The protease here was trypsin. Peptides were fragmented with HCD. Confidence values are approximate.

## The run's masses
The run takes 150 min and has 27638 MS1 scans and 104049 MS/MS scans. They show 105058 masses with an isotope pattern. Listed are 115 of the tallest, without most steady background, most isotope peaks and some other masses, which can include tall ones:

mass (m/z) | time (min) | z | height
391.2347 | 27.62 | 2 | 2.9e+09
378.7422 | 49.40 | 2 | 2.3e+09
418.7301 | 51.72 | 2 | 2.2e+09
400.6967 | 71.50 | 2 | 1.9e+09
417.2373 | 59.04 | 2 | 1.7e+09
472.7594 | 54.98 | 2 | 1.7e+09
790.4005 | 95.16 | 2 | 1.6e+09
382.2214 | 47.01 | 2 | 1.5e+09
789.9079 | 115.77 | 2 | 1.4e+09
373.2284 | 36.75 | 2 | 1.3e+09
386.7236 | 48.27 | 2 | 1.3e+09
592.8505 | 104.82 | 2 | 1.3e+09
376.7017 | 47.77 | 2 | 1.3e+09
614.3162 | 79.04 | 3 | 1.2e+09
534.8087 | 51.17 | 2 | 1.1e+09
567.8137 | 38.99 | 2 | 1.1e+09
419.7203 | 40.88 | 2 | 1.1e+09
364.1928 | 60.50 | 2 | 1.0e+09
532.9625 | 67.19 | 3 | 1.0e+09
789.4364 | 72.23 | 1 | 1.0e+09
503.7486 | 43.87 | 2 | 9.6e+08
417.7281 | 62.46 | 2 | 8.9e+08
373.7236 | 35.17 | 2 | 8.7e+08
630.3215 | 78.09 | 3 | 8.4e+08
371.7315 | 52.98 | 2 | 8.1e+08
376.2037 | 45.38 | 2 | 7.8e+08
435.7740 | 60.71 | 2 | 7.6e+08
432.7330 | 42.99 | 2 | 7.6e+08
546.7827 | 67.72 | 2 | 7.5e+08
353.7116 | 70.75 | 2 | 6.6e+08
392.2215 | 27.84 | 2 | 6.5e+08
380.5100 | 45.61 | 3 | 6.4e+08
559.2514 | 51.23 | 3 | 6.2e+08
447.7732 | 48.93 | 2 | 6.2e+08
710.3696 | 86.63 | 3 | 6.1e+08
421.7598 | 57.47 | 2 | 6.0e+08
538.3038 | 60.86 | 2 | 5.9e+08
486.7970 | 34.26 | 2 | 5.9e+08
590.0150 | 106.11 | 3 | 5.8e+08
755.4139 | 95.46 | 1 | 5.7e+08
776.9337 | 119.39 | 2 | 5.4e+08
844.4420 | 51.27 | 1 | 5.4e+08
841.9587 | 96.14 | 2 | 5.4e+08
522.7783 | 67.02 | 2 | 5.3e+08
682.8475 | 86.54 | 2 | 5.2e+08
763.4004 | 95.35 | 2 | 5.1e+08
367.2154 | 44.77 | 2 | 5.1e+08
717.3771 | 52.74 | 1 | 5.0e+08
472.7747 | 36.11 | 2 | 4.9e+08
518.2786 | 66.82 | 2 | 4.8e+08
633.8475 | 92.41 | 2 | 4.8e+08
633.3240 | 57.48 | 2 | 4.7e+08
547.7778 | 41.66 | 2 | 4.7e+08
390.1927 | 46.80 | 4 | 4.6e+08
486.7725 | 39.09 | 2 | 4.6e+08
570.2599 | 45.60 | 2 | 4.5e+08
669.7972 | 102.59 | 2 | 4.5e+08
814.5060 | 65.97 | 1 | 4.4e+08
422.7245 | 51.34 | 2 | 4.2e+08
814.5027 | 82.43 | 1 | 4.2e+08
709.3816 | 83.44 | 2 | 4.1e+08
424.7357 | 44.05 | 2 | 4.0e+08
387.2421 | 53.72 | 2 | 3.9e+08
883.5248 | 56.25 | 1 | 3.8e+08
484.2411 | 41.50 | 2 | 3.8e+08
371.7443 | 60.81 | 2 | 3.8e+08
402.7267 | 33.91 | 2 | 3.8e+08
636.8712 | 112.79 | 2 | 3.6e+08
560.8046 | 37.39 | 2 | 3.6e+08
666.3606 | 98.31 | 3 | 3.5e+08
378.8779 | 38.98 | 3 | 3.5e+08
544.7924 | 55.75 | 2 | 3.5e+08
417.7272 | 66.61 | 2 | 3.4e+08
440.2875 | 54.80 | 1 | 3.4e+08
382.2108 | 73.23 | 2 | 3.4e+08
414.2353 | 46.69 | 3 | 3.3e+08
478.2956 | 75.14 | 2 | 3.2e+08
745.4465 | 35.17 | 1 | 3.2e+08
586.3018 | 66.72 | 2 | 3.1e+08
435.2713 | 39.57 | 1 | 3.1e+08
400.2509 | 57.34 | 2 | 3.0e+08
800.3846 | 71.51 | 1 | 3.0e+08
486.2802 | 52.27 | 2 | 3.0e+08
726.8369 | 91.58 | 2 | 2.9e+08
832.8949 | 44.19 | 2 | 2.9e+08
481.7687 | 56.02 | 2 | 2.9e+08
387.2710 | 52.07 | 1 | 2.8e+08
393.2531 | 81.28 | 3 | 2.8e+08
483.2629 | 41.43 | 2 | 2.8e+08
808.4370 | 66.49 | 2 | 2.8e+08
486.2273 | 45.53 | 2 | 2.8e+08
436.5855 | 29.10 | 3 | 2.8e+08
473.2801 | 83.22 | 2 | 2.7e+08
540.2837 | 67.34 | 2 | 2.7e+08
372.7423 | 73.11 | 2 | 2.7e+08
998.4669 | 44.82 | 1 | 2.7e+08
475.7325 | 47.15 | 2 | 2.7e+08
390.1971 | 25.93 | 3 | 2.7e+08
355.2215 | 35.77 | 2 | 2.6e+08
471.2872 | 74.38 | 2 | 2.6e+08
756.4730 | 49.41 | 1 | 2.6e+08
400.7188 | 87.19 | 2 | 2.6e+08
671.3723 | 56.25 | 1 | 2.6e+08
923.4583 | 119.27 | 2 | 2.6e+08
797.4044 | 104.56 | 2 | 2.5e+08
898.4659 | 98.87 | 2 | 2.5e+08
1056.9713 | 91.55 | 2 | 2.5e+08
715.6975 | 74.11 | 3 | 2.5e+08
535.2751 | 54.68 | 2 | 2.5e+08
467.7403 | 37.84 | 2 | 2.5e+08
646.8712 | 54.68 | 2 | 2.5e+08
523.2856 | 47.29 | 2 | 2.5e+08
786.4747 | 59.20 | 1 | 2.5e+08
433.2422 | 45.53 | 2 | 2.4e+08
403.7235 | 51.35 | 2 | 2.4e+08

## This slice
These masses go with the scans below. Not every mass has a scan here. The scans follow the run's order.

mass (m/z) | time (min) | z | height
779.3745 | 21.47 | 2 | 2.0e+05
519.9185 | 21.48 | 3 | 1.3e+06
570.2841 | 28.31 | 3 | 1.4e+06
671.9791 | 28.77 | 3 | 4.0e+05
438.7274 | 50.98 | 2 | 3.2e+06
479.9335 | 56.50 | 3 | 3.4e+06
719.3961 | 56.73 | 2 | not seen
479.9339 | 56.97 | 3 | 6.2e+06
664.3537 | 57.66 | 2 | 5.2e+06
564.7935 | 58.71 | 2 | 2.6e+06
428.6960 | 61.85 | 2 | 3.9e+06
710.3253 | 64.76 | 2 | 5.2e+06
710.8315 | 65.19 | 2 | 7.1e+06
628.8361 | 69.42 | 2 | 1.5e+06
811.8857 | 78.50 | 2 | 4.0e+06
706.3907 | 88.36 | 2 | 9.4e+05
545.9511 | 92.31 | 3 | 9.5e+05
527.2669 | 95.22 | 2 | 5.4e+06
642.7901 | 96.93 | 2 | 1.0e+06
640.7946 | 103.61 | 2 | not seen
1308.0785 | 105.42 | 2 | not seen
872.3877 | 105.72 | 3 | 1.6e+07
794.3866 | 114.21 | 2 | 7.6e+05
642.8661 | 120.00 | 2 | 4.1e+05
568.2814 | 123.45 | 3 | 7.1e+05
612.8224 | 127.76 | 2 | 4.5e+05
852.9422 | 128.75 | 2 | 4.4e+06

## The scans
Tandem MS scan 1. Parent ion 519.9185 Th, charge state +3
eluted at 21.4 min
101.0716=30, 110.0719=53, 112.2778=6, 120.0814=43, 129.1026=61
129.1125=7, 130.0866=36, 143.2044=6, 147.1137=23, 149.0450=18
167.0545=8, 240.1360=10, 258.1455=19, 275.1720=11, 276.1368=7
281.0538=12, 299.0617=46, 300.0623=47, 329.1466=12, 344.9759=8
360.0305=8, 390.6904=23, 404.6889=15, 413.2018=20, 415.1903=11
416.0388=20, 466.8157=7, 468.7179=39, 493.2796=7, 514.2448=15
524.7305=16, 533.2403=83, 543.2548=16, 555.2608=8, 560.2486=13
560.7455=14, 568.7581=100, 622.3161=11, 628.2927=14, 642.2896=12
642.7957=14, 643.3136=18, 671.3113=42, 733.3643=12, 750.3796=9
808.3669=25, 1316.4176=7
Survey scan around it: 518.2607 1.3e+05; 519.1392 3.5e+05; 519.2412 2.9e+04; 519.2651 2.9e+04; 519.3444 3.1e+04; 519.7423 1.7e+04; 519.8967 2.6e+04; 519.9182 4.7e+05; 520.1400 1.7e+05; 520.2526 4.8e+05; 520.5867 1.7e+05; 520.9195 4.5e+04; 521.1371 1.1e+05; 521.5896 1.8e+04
Match: REEQQHQEAFQK - 99%
Peak identities:
* 101.0716 = immonium Q
* 110.0719 = immonium H
* 120.0814 = immonium F
* 129.1026 = y1-18
* 129.1125 = a1
* 130.0866 = y1-17
* 147.1137 = y1
* 258.1455 = y2-17
* 275.1720 = y2
* 276.1368 = internal FQ
* 329.1466 = internal QEA
* 404.6889 = b6(2+)
* 415.1903 = b3
* 468.7179 = b7(2+)
* 493.2796 = y4
* 514.2448 = precursor-17(3+)
* 524.7305 = b8-17(2+)
* 533.2403 = b8(2+)
* 543.2548 = b4
* 560.2486 = b9-17(2+)
* 560.7455 = b9-17(2+) isotope
* 568.7581 = b9(2+)
* 622.3161 = y5
* 628.2927 = y10-17(2+)
* 642.2896 = b10(2+)
* 642.7957 = b10(2+) isotope
* 643.3136 = a5
* 671.3113 = b5
* 733.3643 = y6-17
* 750.3796 = y6
* 808.3669 = b6

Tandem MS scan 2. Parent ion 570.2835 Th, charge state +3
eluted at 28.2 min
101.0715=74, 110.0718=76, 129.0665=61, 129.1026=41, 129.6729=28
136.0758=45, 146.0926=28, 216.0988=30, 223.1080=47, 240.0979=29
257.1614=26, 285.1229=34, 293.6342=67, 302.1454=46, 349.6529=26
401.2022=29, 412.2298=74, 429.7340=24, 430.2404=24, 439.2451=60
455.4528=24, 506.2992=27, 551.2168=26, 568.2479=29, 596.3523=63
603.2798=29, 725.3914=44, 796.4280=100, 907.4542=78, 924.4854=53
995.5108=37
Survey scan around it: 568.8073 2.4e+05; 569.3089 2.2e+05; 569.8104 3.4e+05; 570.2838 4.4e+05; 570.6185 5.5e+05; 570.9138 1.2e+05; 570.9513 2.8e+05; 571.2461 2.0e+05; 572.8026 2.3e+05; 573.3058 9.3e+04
Match: QQTNNQAQAEALHQK - 90%
Peak identities:
* 101.0715 = a1
* 110.0718 = immonium H
* 129.1026 = y1-18
* 216.0988 = internal TN
* 240.0979 = b2-17
* 257.1614 = y2-18
* 412.2298 = y3
* 568.2479 = b5-18
* 596.3523 = y5
* 725.3914 = y6
* 796.4280 = y7
* 907.4542 = y8-17
* 924.4854 = y8

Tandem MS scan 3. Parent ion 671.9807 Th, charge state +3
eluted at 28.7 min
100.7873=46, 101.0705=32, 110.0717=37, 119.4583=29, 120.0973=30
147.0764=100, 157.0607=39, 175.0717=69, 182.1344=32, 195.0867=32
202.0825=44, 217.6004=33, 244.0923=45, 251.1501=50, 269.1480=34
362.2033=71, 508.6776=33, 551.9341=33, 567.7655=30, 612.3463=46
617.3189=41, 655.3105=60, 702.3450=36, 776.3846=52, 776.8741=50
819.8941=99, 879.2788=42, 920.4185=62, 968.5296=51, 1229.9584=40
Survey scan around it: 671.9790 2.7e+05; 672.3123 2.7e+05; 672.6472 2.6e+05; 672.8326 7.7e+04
Match: SSSNSSSSGHQNEIHIGASK - 90%
Peak identities:
* 101.0705 = immonium Q
* 110.0717 = immonium H
* 147.0764 = a2
* 157.0607 = b2-18
* 175.0717 = b2
* 195.0867 = internal GH
* 202.0825 = internal SN
* 244.0923 = b3-18
* 251.1501 = internal IH
* 362.2033 = y4
* 612.3463 = y6
* 617.3189 = y11(2+)
* 776.3846 = y15(2+)
* 819.8941 = y16(2+)
* 920.4185 = y18(2+)
* 968.5296 = y9

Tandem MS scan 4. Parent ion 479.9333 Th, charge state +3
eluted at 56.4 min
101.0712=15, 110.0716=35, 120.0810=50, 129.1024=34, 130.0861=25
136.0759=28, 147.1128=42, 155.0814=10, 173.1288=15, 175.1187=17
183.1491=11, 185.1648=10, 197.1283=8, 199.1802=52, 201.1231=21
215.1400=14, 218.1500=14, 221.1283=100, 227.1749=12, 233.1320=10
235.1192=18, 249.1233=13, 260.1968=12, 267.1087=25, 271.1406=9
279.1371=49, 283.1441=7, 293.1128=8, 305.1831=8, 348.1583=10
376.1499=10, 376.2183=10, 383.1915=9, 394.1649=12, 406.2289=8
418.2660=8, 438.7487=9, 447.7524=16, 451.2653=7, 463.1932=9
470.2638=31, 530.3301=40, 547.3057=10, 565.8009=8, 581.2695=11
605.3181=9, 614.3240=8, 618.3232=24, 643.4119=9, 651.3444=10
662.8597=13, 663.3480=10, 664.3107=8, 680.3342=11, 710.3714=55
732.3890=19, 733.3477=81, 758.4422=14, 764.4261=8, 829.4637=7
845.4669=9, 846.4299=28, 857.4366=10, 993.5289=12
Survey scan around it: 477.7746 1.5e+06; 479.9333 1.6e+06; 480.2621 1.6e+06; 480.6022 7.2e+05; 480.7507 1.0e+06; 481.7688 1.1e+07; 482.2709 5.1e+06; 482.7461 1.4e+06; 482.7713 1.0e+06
Match: LPPHTQIFQAGTK - 99%
Peak identities:
* 101.0712 = immonium Q
* 110.0716 = immonium H
* 120.0810 = immonium F
* 129.1024 = y1-18
* 130.0861 = y1-17
* 147.1128 = y1
* 183.1491 = a2
* 305.1831 = y3
* 376.2183 = y4
* 565.8009 = y10(2+)
* 605.3181 = y11-18(2+)
* 614.3240 = y11(2+)
* 651.3444 = y6
* 662.8597 = y12(2+)
* 764.4261 = y7
* 993.5289 = y9

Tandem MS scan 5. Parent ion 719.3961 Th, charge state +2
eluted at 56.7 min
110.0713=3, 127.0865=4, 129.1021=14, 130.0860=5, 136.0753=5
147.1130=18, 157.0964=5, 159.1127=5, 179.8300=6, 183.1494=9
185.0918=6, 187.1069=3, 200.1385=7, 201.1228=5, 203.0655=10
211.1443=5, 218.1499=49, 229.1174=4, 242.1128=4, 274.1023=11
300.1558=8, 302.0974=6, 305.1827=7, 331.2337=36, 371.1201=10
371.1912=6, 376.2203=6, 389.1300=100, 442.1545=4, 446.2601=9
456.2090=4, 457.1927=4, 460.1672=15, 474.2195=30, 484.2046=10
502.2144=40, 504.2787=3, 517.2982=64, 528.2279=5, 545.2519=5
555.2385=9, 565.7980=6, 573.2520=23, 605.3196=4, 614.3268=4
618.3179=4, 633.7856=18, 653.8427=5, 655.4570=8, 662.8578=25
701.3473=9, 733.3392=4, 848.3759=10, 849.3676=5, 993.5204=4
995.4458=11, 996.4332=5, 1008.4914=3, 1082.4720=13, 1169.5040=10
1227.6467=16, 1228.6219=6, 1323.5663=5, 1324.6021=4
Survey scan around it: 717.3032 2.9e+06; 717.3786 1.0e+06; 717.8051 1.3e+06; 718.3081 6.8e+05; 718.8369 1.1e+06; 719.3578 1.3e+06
Same neutral mass as scan 4, in a different charge state and at about the same time. Recurring here: scan 4's y1, y3, y4, y10(2+), y11(2+) and y12(2+).
Match: LPPHTQIFQAGTK - 99%
Peak identities:
* 110.0713 = immonium H
* 129.1021 = y1-18
* 130.0860 = y1-17
* 147.1130 = y1
* 183.1494 = a2
* 211.1443 = b2
* 305.1827 = y3
* 376.2203 = y4
* 504.2787 = y5
* 565.7980 = y10(2+)
* 605.3196 = y11-18(2+)
* 614.3268 = y11(2+)
* 653.8427 = y12-18(2+)
* 662.8578 = y12(2+)
* 1227.6467 = y11

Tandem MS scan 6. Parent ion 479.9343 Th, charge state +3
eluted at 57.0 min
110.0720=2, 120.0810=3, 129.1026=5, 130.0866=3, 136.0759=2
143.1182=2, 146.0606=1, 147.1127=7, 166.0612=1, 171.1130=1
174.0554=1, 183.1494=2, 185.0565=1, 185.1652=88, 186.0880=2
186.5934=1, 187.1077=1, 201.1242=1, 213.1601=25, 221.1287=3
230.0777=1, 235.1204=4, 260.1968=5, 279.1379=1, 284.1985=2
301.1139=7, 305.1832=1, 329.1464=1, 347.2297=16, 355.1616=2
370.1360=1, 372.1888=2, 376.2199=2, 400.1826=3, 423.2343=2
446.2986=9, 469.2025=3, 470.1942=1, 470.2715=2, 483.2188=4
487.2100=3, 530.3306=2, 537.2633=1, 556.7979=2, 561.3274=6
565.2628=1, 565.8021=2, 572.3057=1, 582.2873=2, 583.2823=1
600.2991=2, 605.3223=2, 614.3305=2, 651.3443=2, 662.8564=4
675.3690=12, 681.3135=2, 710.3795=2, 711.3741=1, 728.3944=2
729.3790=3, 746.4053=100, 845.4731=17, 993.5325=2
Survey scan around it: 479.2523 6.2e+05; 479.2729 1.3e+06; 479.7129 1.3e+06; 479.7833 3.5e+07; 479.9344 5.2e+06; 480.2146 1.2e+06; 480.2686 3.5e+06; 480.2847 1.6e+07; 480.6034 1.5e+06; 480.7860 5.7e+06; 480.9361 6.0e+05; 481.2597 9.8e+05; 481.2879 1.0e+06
Same precursor as scan 4. The peaks in common include that scan's y1, y3, y4, y6, y9, y10(2+), y11(2+) and y12(2+).
Match: LPPHTQIFQAGTK - 99%
Peak identities:
* 110.0720 = immonium H
* 120.0810 = immonium F
* 129.1026 = y1-18
* 130.0866 = y1-17
* 147.1127 = y1
* 183.1494 = a2
* 305.1832 = y3
* 376.2199 = y4
* 556.7979 = y10-18(2+)
* 565.8021 = y10(2+)
* 605.3223 = y11-18(2+)
* 614.3305 = y11(2+)
* 651.3443 = y6
* 662.8564 = y12(2+)
* 993.5325 = y9
Probable co-eluting peptide: LVANDVSLK, 2+, precursor 479.78. Ions: b2 213.1601, y2 260.1968, b3 284.1985, y3 347.2297, y4 446.2986, y5 561.3274, y6 675.3690, y7 746.4053, y8 845.4731

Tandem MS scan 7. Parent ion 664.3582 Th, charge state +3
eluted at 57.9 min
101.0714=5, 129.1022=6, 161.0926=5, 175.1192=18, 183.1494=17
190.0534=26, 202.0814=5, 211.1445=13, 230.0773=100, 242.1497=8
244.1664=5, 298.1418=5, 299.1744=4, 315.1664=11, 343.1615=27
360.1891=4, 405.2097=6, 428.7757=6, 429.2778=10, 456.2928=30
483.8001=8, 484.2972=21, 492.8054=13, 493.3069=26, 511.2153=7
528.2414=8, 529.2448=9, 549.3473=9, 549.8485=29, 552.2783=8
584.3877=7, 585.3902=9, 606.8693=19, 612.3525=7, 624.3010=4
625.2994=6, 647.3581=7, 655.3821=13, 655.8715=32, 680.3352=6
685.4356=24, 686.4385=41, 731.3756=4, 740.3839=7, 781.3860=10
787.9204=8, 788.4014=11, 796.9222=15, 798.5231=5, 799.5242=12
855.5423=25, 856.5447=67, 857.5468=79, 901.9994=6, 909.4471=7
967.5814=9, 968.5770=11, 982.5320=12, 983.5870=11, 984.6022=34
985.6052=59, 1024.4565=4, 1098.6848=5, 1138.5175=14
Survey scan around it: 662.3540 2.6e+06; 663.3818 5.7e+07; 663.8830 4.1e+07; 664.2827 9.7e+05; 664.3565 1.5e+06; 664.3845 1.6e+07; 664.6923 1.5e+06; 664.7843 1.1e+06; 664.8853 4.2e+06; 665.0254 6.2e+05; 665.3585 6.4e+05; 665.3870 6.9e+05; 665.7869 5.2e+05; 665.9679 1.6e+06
Match: TSPIISTAHTPQQVAQSPK - 90%
Peak identities:
* 101.0714 = immonium Q
* 129.1022 = y1-18
* 161.0926 = a2
* 244.1664 = y2
* 740.3839 = y14(2+)
* 787.9204 = y15-18(2+)
* 788.4014 = y15-17(2+)
* 796.9222 = y15(2+)
* 901.9994 = y17(2+)
* 982.5320 = y9

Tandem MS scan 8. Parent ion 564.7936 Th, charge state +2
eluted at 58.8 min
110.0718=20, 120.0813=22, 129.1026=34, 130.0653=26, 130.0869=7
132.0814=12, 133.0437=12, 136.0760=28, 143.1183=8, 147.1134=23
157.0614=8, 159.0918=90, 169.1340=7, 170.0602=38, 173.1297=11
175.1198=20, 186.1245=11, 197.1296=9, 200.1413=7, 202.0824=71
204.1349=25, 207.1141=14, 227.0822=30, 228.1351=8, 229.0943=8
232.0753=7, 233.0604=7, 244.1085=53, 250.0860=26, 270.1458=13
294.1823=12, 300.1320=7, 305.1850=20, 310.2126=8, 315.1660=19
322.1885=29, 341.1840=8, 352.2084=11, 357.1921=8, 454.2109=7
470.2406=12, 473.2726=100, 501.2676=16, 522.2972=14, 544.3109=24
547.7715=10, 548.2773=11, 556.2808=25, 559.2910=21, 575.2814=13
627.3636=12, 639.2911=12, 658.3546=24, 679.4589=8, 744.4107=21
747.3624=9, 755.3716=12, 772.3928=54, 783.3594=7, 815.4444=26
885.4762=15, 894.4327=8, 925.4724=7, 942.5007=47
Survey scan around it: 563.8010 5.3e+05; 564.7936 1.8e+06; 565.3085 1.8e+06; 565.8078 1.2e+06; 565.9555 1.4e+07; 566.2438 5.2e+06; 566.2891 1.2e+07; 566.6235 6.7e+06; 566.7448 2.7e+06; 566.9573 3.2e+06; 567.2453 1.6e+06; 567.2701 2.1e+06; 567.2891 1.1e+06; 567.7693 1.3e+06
Match: WGINNAPATGK - 99%
Peak identities:
* 129.1026 = y1-18
* 130.0869 = y1-17
* 147.1134 = y1
* 159.0918 = immonium W
* 186.1245 = y2-18
* 204.1349 = y2
* 228.1351 = y5-18(2+)
* 229.0943 = internal NN
* 244.1085 = b2
* 270.1458 = internal PAT
* 300.1320 = internal NNA
* 305.1850 = y3
* 341.1840 = internal APAT
* 357.1921 = b3
* 454.2109 = b4-17
* 473.2726 = y5
* 544.3109 = y6
* 556.2808 = precursor-17(2+)
* 639.2911 = b6-17
* 658.3546 = y7
* 755.3716 = y8-17
* 772.3928 = y8
* 885.4762 = y9
* 925.4724 = y10-17
* 942.5007 = y10

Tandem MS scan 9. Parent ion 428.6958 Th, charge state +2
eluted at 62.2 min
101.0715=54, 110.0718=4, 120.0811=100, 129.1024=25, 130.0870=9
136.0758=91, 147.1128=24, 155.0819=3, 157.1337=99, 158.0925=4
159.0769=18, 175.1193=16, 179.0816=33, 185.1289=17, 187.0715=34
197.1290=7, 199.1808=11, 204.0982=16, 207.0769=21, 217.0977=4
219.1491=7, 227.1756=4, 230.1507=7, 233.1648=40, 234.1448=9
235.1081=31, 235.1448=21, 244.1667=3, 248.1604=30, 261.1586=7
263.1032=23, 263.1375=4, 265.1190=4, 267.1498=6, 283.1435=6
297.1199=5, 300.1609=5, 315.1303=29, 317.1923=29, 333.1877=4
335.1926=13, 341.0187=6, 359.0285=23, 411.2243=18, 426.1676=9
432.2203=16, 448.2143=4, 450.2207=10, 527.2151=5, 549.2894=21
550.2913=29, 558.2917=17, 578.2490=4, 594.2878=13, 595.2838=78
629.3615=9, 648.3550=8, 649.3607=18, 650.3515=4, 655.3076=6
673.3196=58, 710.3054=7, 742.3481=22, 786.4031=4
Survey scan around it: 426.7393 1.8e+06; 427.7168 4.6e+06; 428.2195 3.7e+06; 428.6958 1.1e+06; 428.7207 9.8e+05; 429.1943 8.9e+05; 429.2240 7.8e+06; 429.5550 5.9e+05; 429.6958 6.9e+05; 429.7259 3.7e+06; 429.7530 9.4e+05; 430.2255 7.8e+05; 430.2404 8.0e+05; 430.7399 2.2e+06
Match: DFGNFEK - 45%
Peak identities:
* 120.0811 = immonium F
* 129.1024 = y1-18
* 130.0870 = y1-17
* 147.1128 = y1
* 235.1081 = a2
* 263.1032 = b2
* 594.2878 = y5

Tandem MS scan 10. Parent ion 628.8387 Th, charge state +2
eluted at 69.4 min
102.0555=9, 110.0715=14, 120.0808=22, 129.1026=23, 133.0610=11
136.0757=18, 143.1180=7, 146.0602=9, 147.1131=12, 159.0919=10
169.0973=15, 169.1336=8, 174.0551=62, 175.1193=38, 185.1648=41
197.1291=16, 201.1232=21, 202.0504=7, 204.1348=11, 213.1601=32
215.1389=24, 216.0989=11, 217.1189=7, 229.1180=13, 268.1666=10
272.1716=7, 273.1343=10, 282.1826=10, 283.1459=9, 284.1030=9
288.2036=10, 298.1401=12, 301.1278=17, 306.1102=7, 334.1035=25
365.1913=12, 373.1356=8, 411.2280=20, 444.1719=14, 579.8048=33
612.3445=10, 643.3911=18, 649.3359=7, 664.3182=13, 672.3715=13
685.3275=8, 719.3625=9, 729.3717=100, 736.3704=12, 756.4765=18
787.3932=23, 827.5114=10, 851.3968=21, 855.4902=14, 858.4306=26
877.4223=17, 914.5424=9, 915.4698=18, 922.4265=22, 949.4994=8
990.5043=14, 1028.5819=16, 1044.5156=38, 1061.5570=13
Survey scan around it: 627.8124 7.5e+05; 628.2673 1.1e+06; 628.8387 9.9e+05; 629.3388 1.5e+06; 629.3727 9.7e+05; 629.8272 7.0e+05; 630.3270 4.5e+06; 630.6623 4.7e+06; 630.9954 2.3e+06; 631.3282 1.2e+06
Match: LVESVPQMTPR - 99%
Peak identities:
* 102.0555 = immonium E
* 175.1193 = y1
* 185.1648 = a2
* 213.1601 = b2
* 272.1716 = y2
* 365.1913 = y6(2+)
* 411.2280 = b4-18
* 729.3717 = y6
* 915.4698 = y8
* 1044.5156 = y9

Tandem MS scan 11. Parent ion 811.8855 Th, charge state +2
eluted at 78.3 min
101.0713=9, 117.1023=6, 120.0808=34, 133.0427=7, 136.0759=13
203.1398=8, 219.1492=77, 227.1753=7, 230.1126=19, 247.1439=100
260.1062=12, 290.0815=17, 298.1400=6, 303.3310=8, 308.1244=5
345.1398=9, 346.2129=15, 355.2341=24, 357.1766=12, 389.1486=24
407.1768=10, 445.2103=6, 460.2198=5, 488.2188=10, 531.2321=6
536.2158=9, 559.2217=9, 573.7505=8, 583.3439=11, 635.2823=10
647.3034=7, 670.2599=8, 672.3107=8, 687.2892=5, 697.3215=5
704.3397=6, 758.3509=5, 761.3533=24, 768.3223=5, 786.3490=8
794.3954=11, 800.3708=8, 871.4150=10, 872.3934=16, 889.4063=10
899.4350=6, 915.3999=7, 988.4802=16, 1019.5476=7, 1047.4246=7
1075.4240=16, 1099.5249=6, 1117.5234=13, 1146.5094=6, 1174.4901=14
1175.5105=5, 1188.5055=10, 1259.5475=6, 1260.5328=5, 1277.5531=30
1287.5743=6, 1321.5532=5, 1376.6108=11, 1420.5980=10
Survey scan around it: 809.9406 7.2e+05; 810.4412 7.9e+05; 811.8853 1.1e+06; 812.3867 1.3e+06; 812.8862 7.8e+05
Match: VFVC[Carbamidomethyl]EVQGGHSGYIA - 99%
Peak identities:
* 101.0713 = immonium Q
* 120.0808 = immonium F
* 133.0427 = immonium C(cam)
* 136.0759 = immonium Y
* 203.1398 = y2
* 219.1492 = a2
* 247.1439 = b2
* 260.1062 = internal VC[Carbamidomethyl]
* 290.0815 = internal C[Carbamidomethyl]E
* 308.1244 = internal SGY
* 346.2129 = b3
* 357.1766 = internal EVQ
* 389.1486 = internal VC[Carbamidomethyl]E
* 445.2103 = y9(2+)
* 488.2188 = internal VC[Carbamidomethyl]EV
* 536.2158 = internal FVC[Carbamidomethyl]E
* 635.2823 = b5
* 647.3034 = y6
* 704.3397 = y7
* 758.3509 = b14-18(2+)
* 761.3533 = y8
* 871.4150 = y9-18
* 872.3934 = y9-17
* 889.4063 = y9
* 988.4802 = y10
* 1099.5249 = y11-18
* 1117.5234 = y11
* 1259.5475 = y12-18
* 1260.5328 = y12-17
* 1277.5531 = y12
* 1376.6108 = y13

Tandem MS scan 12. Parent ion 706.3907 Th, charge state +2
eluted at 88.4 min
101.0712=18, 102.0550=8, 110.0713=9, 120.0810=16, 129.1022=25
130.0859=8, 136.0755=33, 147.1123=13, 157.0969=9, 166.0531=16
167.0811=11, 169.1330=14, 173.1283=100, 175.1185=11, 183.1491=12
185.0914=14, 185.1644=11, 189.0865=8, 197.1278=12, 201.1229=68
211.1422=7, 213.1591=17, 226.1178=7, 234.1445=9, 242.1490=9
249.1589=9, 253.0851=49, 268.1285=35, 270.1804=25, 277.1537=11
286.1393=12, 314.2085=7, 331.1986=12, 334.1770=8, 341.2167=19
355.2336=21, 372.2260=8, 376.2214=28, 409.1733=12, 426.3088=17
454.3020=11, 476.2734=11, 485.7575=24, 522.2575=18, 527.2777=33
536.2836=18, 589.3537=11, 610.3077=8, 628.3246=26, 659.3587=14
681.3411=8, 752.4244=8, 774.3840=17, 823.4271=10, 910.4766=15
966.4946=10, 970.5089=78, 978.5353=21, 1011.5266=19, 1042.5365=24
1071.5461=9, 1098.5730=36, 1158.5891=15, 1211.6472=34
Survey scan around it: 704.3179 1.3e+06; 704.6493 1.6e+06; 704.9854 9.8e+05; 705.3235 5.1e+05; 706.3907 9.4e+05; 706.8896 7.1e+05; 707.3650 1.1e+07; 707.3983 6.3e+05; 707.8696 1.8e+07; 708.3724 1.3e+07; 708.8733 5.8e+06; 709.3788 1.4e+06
Match: TVLSTSAYLIESK - 99%
Peak identities:
* 102.0550 = immonium E
* 129.1022 = y1-18
* 130.0859 = y1-17
* 136.0755 = immonium Y
* 147.1123 = y1
* 173.1283 = a2
* 201.1229 = b2
* 234.1445 = y2
* 314.2085 = b3
* 476.2734 = y4
* 589.3537 = y5
* 752.4244 = y6
* 823.4271 = b8
* 910.4766 = y8
* 1011.5266 = y9
* 1098.5730 = y10
* 1211.6472 = y11

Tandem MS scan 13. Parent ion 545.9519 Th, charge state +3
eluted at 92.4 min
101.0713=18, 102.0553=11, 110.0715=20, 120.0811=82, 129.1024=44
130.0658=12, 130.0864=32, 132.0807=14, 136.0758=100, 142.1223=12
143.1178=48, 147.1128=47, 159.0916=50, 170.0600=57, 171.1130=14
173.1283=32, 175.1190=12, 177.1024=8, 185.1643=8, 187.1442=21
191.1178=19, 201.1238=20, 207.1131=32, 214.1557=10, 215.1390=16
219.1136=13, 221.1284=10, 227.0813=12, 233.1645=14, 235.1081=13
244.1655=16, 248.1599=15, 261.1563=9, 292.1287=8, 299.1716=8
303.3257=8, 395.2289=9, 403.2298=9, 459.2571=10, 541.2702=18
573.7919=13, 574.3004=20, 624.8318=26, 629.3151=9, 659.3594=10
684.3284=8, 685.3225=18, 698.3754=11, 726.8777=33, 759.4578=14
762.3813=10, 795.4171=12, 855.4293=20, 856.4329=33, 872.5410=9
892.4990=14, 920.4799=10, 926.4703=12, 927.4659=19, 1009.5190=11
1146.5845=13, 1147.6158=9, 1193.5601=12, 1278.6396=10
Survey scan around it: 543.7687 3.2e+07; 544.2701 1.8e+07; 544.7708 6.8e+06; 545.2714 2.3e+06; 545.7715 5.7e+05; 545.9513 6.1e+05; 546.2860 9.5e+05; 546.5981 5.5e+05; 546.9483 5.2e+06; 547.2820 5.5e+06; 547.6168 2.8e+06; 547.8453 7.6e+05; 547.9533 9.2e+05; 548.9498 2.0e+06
Match: ITFQHDVDLTAFTK - 99%
Peak identities:
* 101.0713 = immonium Q
* 110.0715 = immonium H
* 120.0811 = immonium F
* 129.1024 = y1-18
* 130.0864 = y1-17
* 147.1128 = y1
* 187.1442 = a2
* 215.1390 = b2
* 248.1599 = y2
* 395.2289 = y3
* 573.7919 = y10(2+)
* 629.3151 = y11-17(2+)
* 795.4171 = y7
* 1009.5190 = y9
* 1146.5845 = y10

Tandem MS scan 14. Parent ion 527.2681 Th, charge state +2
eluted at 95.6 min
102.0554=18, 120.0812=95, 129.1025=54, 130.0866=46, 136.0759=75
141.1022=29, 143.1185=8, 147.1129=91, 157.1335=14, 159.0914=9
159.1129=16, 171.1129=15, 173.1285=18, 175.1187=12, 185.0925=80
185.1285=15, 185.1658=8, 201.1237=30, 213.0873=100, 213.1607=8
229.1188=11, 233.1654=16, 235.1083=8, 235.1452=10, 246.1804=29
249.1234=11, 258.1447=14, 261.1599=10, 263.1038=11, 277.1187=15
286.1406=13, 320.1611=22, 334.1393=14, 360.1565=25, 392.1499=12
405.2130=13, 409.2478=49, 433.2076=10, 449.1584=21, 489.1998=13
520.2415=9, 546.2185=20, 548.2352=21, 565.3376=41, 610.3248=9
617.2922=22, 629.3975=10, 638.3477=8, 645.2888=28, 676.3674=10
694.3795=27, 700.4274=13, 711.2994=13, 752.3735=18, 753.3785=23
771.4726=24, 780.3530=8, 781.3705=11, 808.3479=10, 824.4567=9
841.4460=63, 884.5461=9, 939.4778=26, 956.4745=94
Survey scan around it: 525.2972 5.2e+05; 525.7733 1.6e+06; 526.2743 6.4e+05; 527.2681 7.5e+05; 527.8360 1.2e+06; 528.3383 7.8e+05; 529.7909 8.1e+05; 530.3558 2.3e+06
Match: PDFEGVYVK - 99%
Peak identities:
* 102.0554 = immonium E
* 120.0812 = immonium F
* 129.1025 = y1-18
* 130.0866 = y1-17
* 136.0759 = immonium Y
* 147.1129 = y1
* 185.0925 = a2
* 213.0873 = b2
* 235.1083 = internal DF-28
* 246.1804 = y2
* 249.1234 = internal FE-28
* 263.1038 = internal DF
* 277.1187 = internal FE
* 286.1406 = internal EGV
* 320.1611 = internal GVY
* 334.1393 = internal FEG
* 360.1565 = b3
* 409.2478 = y3
* 433.2076 = internal FEGV
* 489.1998 = b4
* 546.2185 = b5
* 565.3376 = y5
* 617.2922 = a6
* 645.2888 = b6
* 676.3674 = y6-18
* 694.3795 = y6
* 780.3530 = a7
* 808.3479 = b7
* 841.4460 = y7
* 956.4745 = y8

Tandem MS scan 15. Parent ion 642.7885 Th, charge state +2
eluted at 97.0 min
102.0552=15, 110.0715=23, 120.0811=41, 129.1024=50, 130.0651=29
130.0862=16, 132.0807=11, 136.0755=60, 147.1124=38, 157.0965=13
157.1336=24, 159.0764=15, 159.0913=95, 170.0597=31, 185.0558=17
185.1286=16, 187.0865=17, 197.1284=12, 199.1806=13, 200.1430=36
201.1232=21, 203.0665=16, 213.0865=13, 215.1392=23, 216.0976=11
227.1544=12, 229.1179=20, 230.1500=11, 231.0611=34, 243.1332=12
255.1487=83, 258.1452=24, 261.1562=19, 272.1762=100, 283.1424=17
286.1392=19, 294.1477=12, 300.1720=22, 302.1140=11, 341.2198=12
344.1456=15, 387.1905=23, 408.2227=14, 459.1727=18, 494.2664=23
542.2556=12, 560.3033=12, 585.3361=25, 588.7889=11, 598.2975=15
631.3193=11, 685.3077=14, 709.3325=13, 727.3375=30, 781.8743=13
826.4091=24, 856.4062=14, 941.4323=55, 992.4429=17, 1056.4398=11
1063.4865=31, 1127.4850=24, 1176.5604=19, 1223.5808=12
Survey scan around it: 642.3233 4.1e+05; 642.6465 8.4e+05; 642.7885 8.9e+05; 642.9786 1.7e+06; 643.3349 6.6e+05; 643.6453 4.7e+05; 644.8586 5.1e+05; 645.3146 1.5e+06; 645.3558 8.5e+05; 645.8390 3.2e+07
Match: DDIDVEW[Trp->Kynurenin]FNK - 90%
Peak identities:
* 102.0552 = immonium E
* 120.0811 = immonium F
* 129.1024 = y1-18
* 130.0862 = y1-17
* 147.1124 = y1
* 159.0913 = immonium W
* 203.0665 = a2
* 231.0611 = b2
* 261.1562 = y2
* 344.1456 = b3
* 408.2227 = y3
* 459.1727 = b4
* 598.2975 = y4
* 709.3325 = y5-18
* 727.3375 = y5
* 826.4091 = y6
* 941.4323 = y7

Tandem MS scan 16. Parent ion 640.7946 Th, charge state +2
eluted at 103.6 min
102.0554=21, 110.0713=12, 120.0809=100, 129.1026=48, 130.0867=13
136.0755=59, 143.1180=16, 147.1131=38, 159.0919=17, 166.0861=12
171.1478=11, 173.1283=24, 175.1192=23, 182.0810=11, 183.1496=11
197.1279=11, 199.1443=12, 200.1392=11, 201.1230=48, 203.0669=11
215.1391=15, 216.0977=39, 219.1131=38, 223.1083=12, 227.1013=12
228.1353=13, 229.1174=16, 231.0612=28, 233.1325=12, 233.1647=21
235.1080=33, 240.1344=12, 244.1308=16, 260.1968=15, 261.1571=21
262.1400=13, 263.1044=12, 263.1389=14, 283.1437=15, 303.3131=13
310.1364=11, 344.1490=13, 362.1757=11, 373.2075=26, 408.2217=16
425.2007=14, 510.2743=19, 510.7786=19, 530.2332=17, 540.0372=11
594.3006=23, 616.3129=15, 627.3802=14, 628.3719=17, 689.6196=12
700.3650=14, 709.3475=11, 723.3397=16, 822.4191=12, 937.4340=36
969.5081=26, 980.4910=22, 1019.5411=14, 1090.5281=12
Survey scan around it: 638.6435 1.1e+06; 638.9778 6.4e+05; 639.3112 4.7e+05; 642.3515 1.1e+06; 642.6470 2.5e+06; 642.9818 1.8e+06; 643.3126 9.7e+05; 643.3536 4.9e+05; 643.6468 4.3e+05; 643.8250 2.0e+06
Against scan 15, this peptide measures about 3.99 Da lighter. Shared peaks include scan 15's b2, b3, y1, y2 and y3. Shifted by that mass: scan 15's y4 to 594.3006, y5 to 723.3397, y6 to 822.4191, y7 to 937.4340.
Match: DDIDVEWFNK - 99%
Peak identities:
* 102.0554 = immonium E
* 120.0809 = immonium F
* 129.1026 = y1-18
* 130.0867 = y1-17
* 147.1131 = y1
* 159.0919 = immonium W
* 203.0669 = a2
* 231.0612 = b2
* 244.1308 = y2-17
* 261.1571 = y2
* 344.1490 = b3
* 362.1757 = y5(2+)
* 408.2217 = y3
* 594.3006 = y4
* 723.3397 = y5
* 822.4191 = y6
* 937.4340 = y7

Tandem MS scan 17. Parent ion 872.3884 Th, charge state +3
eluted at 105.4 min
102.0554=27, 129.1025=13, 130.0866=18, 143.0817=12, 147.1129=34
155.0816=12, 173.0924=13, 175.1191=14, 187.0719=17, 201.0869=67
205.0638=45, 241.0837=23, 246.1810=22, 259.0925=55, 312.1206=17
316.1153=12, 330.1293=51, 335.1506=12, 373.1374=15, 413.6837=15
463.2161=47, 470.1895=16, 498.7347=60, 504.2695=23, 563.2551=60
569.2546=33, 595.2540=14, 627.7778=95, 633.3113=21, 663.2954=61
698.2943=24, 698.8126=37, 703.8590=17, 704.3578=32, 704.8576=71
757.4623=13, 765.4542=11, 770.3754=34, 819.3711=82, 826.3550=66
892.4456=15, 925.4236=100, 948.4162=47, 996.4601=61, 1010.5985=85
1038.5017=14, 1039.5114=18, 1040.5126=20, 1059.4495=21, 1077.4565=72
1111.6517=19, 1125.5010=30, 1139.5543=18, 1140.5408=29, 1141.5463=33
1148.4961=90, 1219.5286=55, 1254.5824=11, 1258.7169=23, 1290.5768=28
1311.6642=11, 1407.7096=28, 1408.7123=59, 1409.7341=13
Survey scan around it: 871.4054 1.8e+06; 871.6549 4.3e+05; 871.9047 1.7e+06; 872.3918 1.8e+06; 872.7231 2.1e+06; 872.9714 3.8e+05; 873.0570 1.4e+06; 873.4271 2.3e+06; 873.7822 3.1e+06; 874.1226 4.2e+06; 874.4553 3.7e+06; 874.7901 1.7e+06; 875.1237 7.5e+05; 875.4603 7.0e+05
Match: NPEEVEQVAEEAAAAEEGEEEEVK - 75%; PNEEVEQVAEEAAAAEEGEEEEVK - 25%
Peak identities, taking the likeliest candidate:
* 102.0554 = immonium E
* 129.1025 = y1-18
* 130.0866 = y1-17
* 147.1129 = y1
* 246.1810 = y2
* 312.1206 = internal AEE-18
* 316.1153 = internal EEG
* 330.1293 = internal AEE
* 470.1895 = b4
* 504.2695 = y4
* 569.2546 = b5
* 633.3113 = y5
* 698.2943 = b6
* 819.3711 = y7
* 826.3550 = b7
* 925.4236 = b8
* 948.4162 = y8
* 996.4601 = b9
* 1059.4495 = y9-18
* 1077.4565 = y9
* 1125.5010 = b10
* 1148.4961 = y10
* 1219.5286 = y11
* 1290.5768 = y12

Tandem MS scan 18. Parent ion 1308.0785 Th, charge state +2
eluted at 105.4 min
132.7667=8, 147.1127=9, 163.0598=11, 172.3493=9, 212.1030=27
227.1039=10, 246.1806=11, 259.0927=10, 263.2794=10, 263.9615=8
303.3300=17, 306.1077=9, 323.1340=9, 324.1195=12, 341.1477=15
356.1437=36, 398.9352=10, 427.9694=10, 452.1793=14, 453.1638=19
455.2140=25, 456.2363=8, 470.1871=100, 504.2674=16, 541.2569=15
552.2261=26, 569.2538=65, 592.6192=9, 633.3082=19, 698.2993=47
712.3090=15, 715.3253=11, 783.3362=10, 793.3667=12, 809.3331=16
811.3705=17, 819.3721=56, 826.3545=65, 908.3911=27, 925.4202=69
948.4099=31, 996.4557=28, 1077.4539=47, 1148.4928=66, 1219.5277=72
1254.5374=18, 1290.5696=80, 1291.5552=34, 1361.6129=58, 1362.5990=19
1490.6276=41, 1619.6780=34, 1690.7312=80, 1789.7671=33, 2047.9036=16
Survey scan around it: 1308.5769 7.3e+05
Match: NPEEVEQVAEEAAAAEEGEEEEVK - 99%
Peak identities:
* 147.1127 = y1
* 212.1030 = b2
* 227.1039 = internal PE
* 246.1806 = y2
* 259.0927 = internal EE
* 323.1340 = b3-18
* 324.1195 = b3-17
* 341.1477 = b3
* 356.1437 = internal PEE
* 452.1793 = b4-18
* 453.1638 = b4-17
* 455.2140 = internal PEEV
* 470.1871 = b4
* 504.2674 = y4
* 541.2569 = a5
* 552.2261 = b5-17
* 569.2538 = b5
* 633.3082 = y5
* 698.2993 = b6
* 712.3090 = internal PEEVEQ
* 809.3331 = b7-17
* 819.3721 = y7
* 826.3545 = b7
* 908.3911 = b8-17
* 925.4202 = b8
* 948.4099 = y8
* 996.4557 = b9
* 1077.4539 = y9
* 1148.4928 = y10
* 1219.5277 = y11
* 1254.5374 = b11
* 1290.5696 = y12
* 1361.6129 = y13
* 1490.6276 = y14
* 1619.6780 = y15
* 1690.7312 = y16
* 1789.7671 = y17

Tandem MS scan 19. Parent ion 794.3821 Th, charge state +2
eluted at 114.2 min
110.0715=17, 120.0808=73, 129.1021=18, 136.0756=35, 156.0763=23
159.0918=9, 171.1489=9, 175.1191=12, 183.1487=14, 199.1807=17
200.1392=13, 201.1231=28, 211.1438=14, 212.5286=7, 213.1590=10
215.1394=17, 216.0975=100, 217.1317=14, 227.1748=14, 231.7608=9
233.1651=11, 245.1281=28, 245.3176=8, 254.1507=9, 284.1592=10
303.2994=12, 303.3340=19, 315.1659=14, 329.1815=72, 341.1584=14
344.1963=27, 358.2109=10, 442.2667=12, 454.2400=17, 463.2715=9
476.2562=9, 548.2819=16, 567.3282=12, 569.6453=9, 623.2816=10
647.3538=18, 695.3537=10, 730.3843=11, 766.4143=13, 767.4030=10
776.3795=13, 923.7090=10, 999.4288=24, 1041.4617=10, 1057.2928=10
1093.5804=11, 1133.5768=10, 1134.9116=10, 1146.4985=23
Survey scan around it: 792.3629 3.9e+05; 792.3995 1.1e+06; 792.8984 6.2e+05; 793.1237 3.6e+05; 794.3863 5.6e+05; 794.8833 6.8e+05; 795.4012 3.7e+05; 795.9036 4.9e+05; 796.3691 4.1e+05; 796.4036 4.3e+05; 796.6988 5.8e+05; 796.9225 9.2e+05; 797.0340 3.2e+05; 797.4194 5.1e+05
Match: TNLLFSDDDILNAH - 99%
Peak identities:
* 110.0715 = immonium H
* 120.0808 = immonium F
* 156.0763 = y1
* 199.1807 = internal LL-28
* 216.0975 = b2
* 227.1748 = internal LL
* 329.1815 = b3
* 341.1584 = y3
* 442.2667 = b4
* 454.2400 = y4
* 567.3282 = y5
* 999.4288 = y9
* 1146.4985 = y10

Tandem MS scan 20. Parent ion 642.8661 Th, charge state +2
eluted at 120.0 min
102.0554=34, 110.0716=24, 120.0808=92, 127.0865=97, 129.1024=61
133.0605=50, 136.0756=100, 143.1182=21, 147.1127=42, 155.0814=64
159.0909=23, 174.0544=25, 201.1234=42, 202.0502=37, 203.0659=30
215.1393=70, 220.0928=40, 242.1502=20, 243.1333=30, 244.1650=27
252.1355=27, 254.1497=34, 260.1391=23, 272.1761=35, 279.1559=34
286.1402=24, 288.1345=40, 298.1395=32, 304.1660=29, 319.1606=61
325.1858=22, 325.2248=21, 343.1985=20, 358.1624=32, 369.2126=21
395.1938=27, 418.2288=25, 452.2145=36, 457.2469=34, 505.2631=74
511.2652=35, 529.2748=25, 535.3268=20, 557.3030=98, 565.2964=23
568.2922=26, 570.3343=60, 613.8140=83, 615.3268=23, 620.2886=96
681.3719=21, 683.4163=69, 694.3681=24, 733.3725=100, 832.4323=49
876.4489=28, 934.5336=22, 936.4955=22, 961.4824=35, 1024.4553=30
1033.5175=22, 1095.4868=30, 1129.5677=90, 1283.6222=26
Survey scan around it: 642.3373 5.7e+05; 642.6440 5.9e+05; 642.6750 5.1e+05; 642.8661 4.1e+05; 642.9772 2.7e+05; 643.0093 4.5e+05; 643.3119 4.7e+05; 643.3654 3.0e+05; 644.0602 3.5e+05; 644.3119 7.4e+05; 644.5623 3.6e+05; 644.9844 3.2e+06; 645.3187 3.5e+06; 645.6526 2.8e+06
Match: IPM[Oxidation]VLIPATLSN - 60%; IPM[Oxidation]VLIPATISN - 25%
Peak identities, taking the likeliest candidate:
* 133.0605 = y1
* 203.0659 = y2-17
* 220.0928 = y2
* 457.2469 = b4
* 505.2631 = y5
* 570.3343 = b5
* 683.4163 = b6
* 934.5336 = b9-18

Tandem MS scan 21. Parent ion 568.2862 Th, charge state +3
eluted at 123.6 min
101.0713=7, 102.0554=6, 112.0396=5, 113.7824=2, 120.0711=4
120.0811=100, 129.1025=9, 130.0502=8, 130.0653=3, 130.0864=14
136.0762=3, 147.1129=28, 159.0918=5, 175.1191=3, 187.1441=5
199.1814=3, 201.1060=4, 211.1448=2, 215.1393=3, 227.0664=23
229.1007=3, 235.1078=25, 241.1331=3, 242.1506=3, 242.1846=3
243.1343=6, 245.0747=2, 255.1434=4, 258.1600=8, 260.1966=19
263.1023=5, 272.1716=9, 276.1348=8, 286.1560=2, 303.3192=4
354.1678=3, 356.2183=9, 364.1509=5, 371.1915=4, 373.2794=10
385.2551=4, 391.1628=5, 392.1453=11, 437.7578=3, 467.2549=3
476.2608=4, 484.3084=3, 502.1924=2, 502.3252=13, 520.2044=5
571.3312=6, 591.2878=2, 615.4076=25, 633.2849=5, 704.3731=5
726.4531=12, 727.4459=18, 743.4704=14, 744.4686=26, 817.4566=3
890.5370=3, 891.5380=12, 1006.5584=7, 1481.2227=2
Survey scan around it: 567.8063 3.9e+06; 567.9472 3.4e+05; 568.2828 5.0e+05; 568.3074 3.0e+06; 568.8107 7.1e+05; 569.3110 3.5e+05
Match: no confident match

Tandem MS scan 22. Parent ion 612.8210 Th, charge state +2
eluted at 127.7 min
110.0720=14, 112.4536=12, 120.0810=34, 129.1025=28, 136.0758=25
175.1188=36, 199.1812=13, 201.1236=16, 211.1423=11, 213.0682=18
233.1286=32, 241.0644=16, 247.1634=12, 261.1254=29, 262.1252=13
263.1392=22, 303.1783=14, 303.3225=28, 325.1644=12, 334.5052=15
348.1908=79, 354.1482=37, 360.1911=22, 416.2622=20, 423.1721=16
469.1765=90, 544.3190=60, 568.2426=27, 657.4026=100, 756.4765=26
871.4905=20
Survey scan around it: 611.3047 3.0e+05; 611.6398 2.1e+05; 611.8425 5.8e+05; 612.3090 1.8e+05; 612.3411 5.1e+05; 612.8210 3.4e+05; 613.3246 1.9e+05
Match: C[Pyro-carbamidomethyl]PLDVLQLQR - 75%
Peak identities:
* 175.1188 = y1
* 211.1423 = internal PL
* 213.0682 = a2
* 241.0644 = b2
* 303.1783 = y2
* 354.1482 = b3
* 416.2622 = y3
* 469.1765 = b4
* 544.3190 = y4
* 568.2426 = b5
* 657.4026 = y5
* 756.4765 = y6
* 871.4905 = y7

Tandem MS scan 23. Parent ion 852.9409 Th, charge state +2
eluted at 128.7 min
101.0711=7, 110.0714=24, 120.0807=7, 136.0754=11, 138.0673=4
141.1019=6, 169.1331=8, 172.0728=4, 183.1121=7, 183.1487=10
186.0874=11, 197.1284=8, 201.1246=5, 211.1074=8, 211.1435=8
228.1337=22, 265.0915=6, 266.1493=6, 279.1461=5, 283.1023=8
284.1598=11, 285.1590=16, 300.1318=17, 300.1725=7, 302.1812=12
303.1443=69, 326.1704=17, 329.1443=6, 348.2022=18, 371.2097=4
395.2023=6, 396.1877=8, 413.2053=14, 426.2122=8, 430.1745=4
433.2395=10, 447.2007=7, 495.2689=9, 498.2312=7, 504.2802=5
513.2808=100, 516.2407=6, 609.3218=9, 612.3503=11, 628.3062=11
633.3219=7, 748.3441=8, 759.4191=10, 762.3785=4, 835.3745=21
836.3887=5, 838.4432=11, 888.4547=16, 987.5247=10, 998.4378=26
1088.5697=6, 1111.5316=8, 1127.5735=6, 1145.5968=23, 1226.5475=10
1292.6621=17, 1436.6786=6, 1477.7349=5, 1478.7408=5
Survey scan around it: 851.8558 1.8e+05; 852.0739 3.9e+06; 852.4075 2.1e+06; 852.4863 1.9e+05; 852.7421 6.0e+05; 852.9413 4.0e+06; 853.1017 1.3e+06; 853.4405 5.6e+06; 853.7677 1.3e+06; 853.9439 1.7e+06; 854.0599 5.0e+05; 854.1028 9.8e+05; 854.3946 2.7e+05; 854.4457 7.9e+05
Match: INGQFGTVEFVPIHF - 99%
Peak identities:
* 101.0711 = immonium Q
* 110.0714 = immonium H
* 120.0807 = immonium F
* 169.1331 = internal VP-28
* 172.0728 = internal NG
* 183.1121 = internal TV-18
* 183.1487 = internal PI-28
* 186.0874 = internal GQ
* 197.1284 = internal VP
* 201.1246 = internal TV
* 211.1074 = b2-17
* 211.1435 = internal PI
* 228.1337 = b2
* 285.1590 = b3
* 300.1318 = internal NGQ
* 303.1443 = y2
* 348.2022 = internal PIH
* 395.2023 = b4-18
* 396.1877 = b4-17
* 447.2007 = internal NGQF
* 495.2689 = y4-18
* 513.2808 = y4
* 612.3503 = y5
* 759.4191 = y6
* 888.4547 = y7
* 987.5247 = y8
* 1088.5697 = y9
* 1127.5735 = y10-18
* 1145.5968 = y10
* 1292.6621 = y11
* 1477.7349 = y13
* 1478.7408 = y13 isotope

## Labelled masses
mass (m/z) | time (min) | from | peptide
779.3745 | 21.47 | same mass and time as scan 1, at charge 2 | REEQQHQEAFQK
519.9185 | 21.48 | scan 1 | REEQQHQEAFQK
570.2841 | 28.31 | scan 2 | QQTNNQAQAEALHQK
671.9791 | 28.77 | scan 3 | SSSNSSSSGHQNEIHIGASK
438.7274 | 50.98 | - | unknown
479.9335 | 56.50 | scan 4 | LPPHTQIFQAGTK
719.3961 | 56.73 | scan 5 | LPPHTQIFQAGTK
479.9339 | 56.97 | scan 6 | LPPHTQIFQAGTK
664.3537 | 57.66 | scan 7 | TSPIISTAHTPQQVAQSPK
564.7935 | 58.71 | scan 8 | WGINNAPATGK
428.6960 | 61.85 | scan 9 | DFGNFEK (only a guess)
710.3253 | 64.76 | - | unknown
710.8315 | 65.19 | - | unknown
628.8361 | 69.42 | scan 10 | LVESVPQMTPR
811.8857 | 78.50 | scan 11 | VFVC[Carbamidomethyl]EVQGGHSGYIA
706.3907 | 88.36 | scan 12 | TVLSTSAYLIESK
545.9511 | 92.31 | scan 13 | ITFQHDVDLTAFTK
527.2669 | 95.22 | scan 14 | PDFEGVYVK
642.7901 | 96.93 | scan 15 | DDIDVEW[Trp->Kynurenin]FNK
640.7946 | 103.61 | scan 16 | DDIDVEWFNK
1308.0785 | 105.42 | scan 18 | NPEEVEQVAEEAAAAEEGEEEEVK
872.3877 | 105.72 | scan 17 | NPEEVEQVAEEAAAAEEGEEEEVK (uncertain)
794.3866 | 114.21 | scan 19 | TNLLFSDDDILNAH
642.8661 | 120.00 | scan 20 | IPM[Oxidation]VLIPATLSN (I or L uncertain)
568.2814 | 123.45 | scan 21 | unknown
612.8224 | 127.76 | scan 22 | C[Pyro-carbamidomethyl]PLDVLQLQR (uncertain)
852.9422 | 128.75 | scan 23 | INGQFGTVEFVPIHF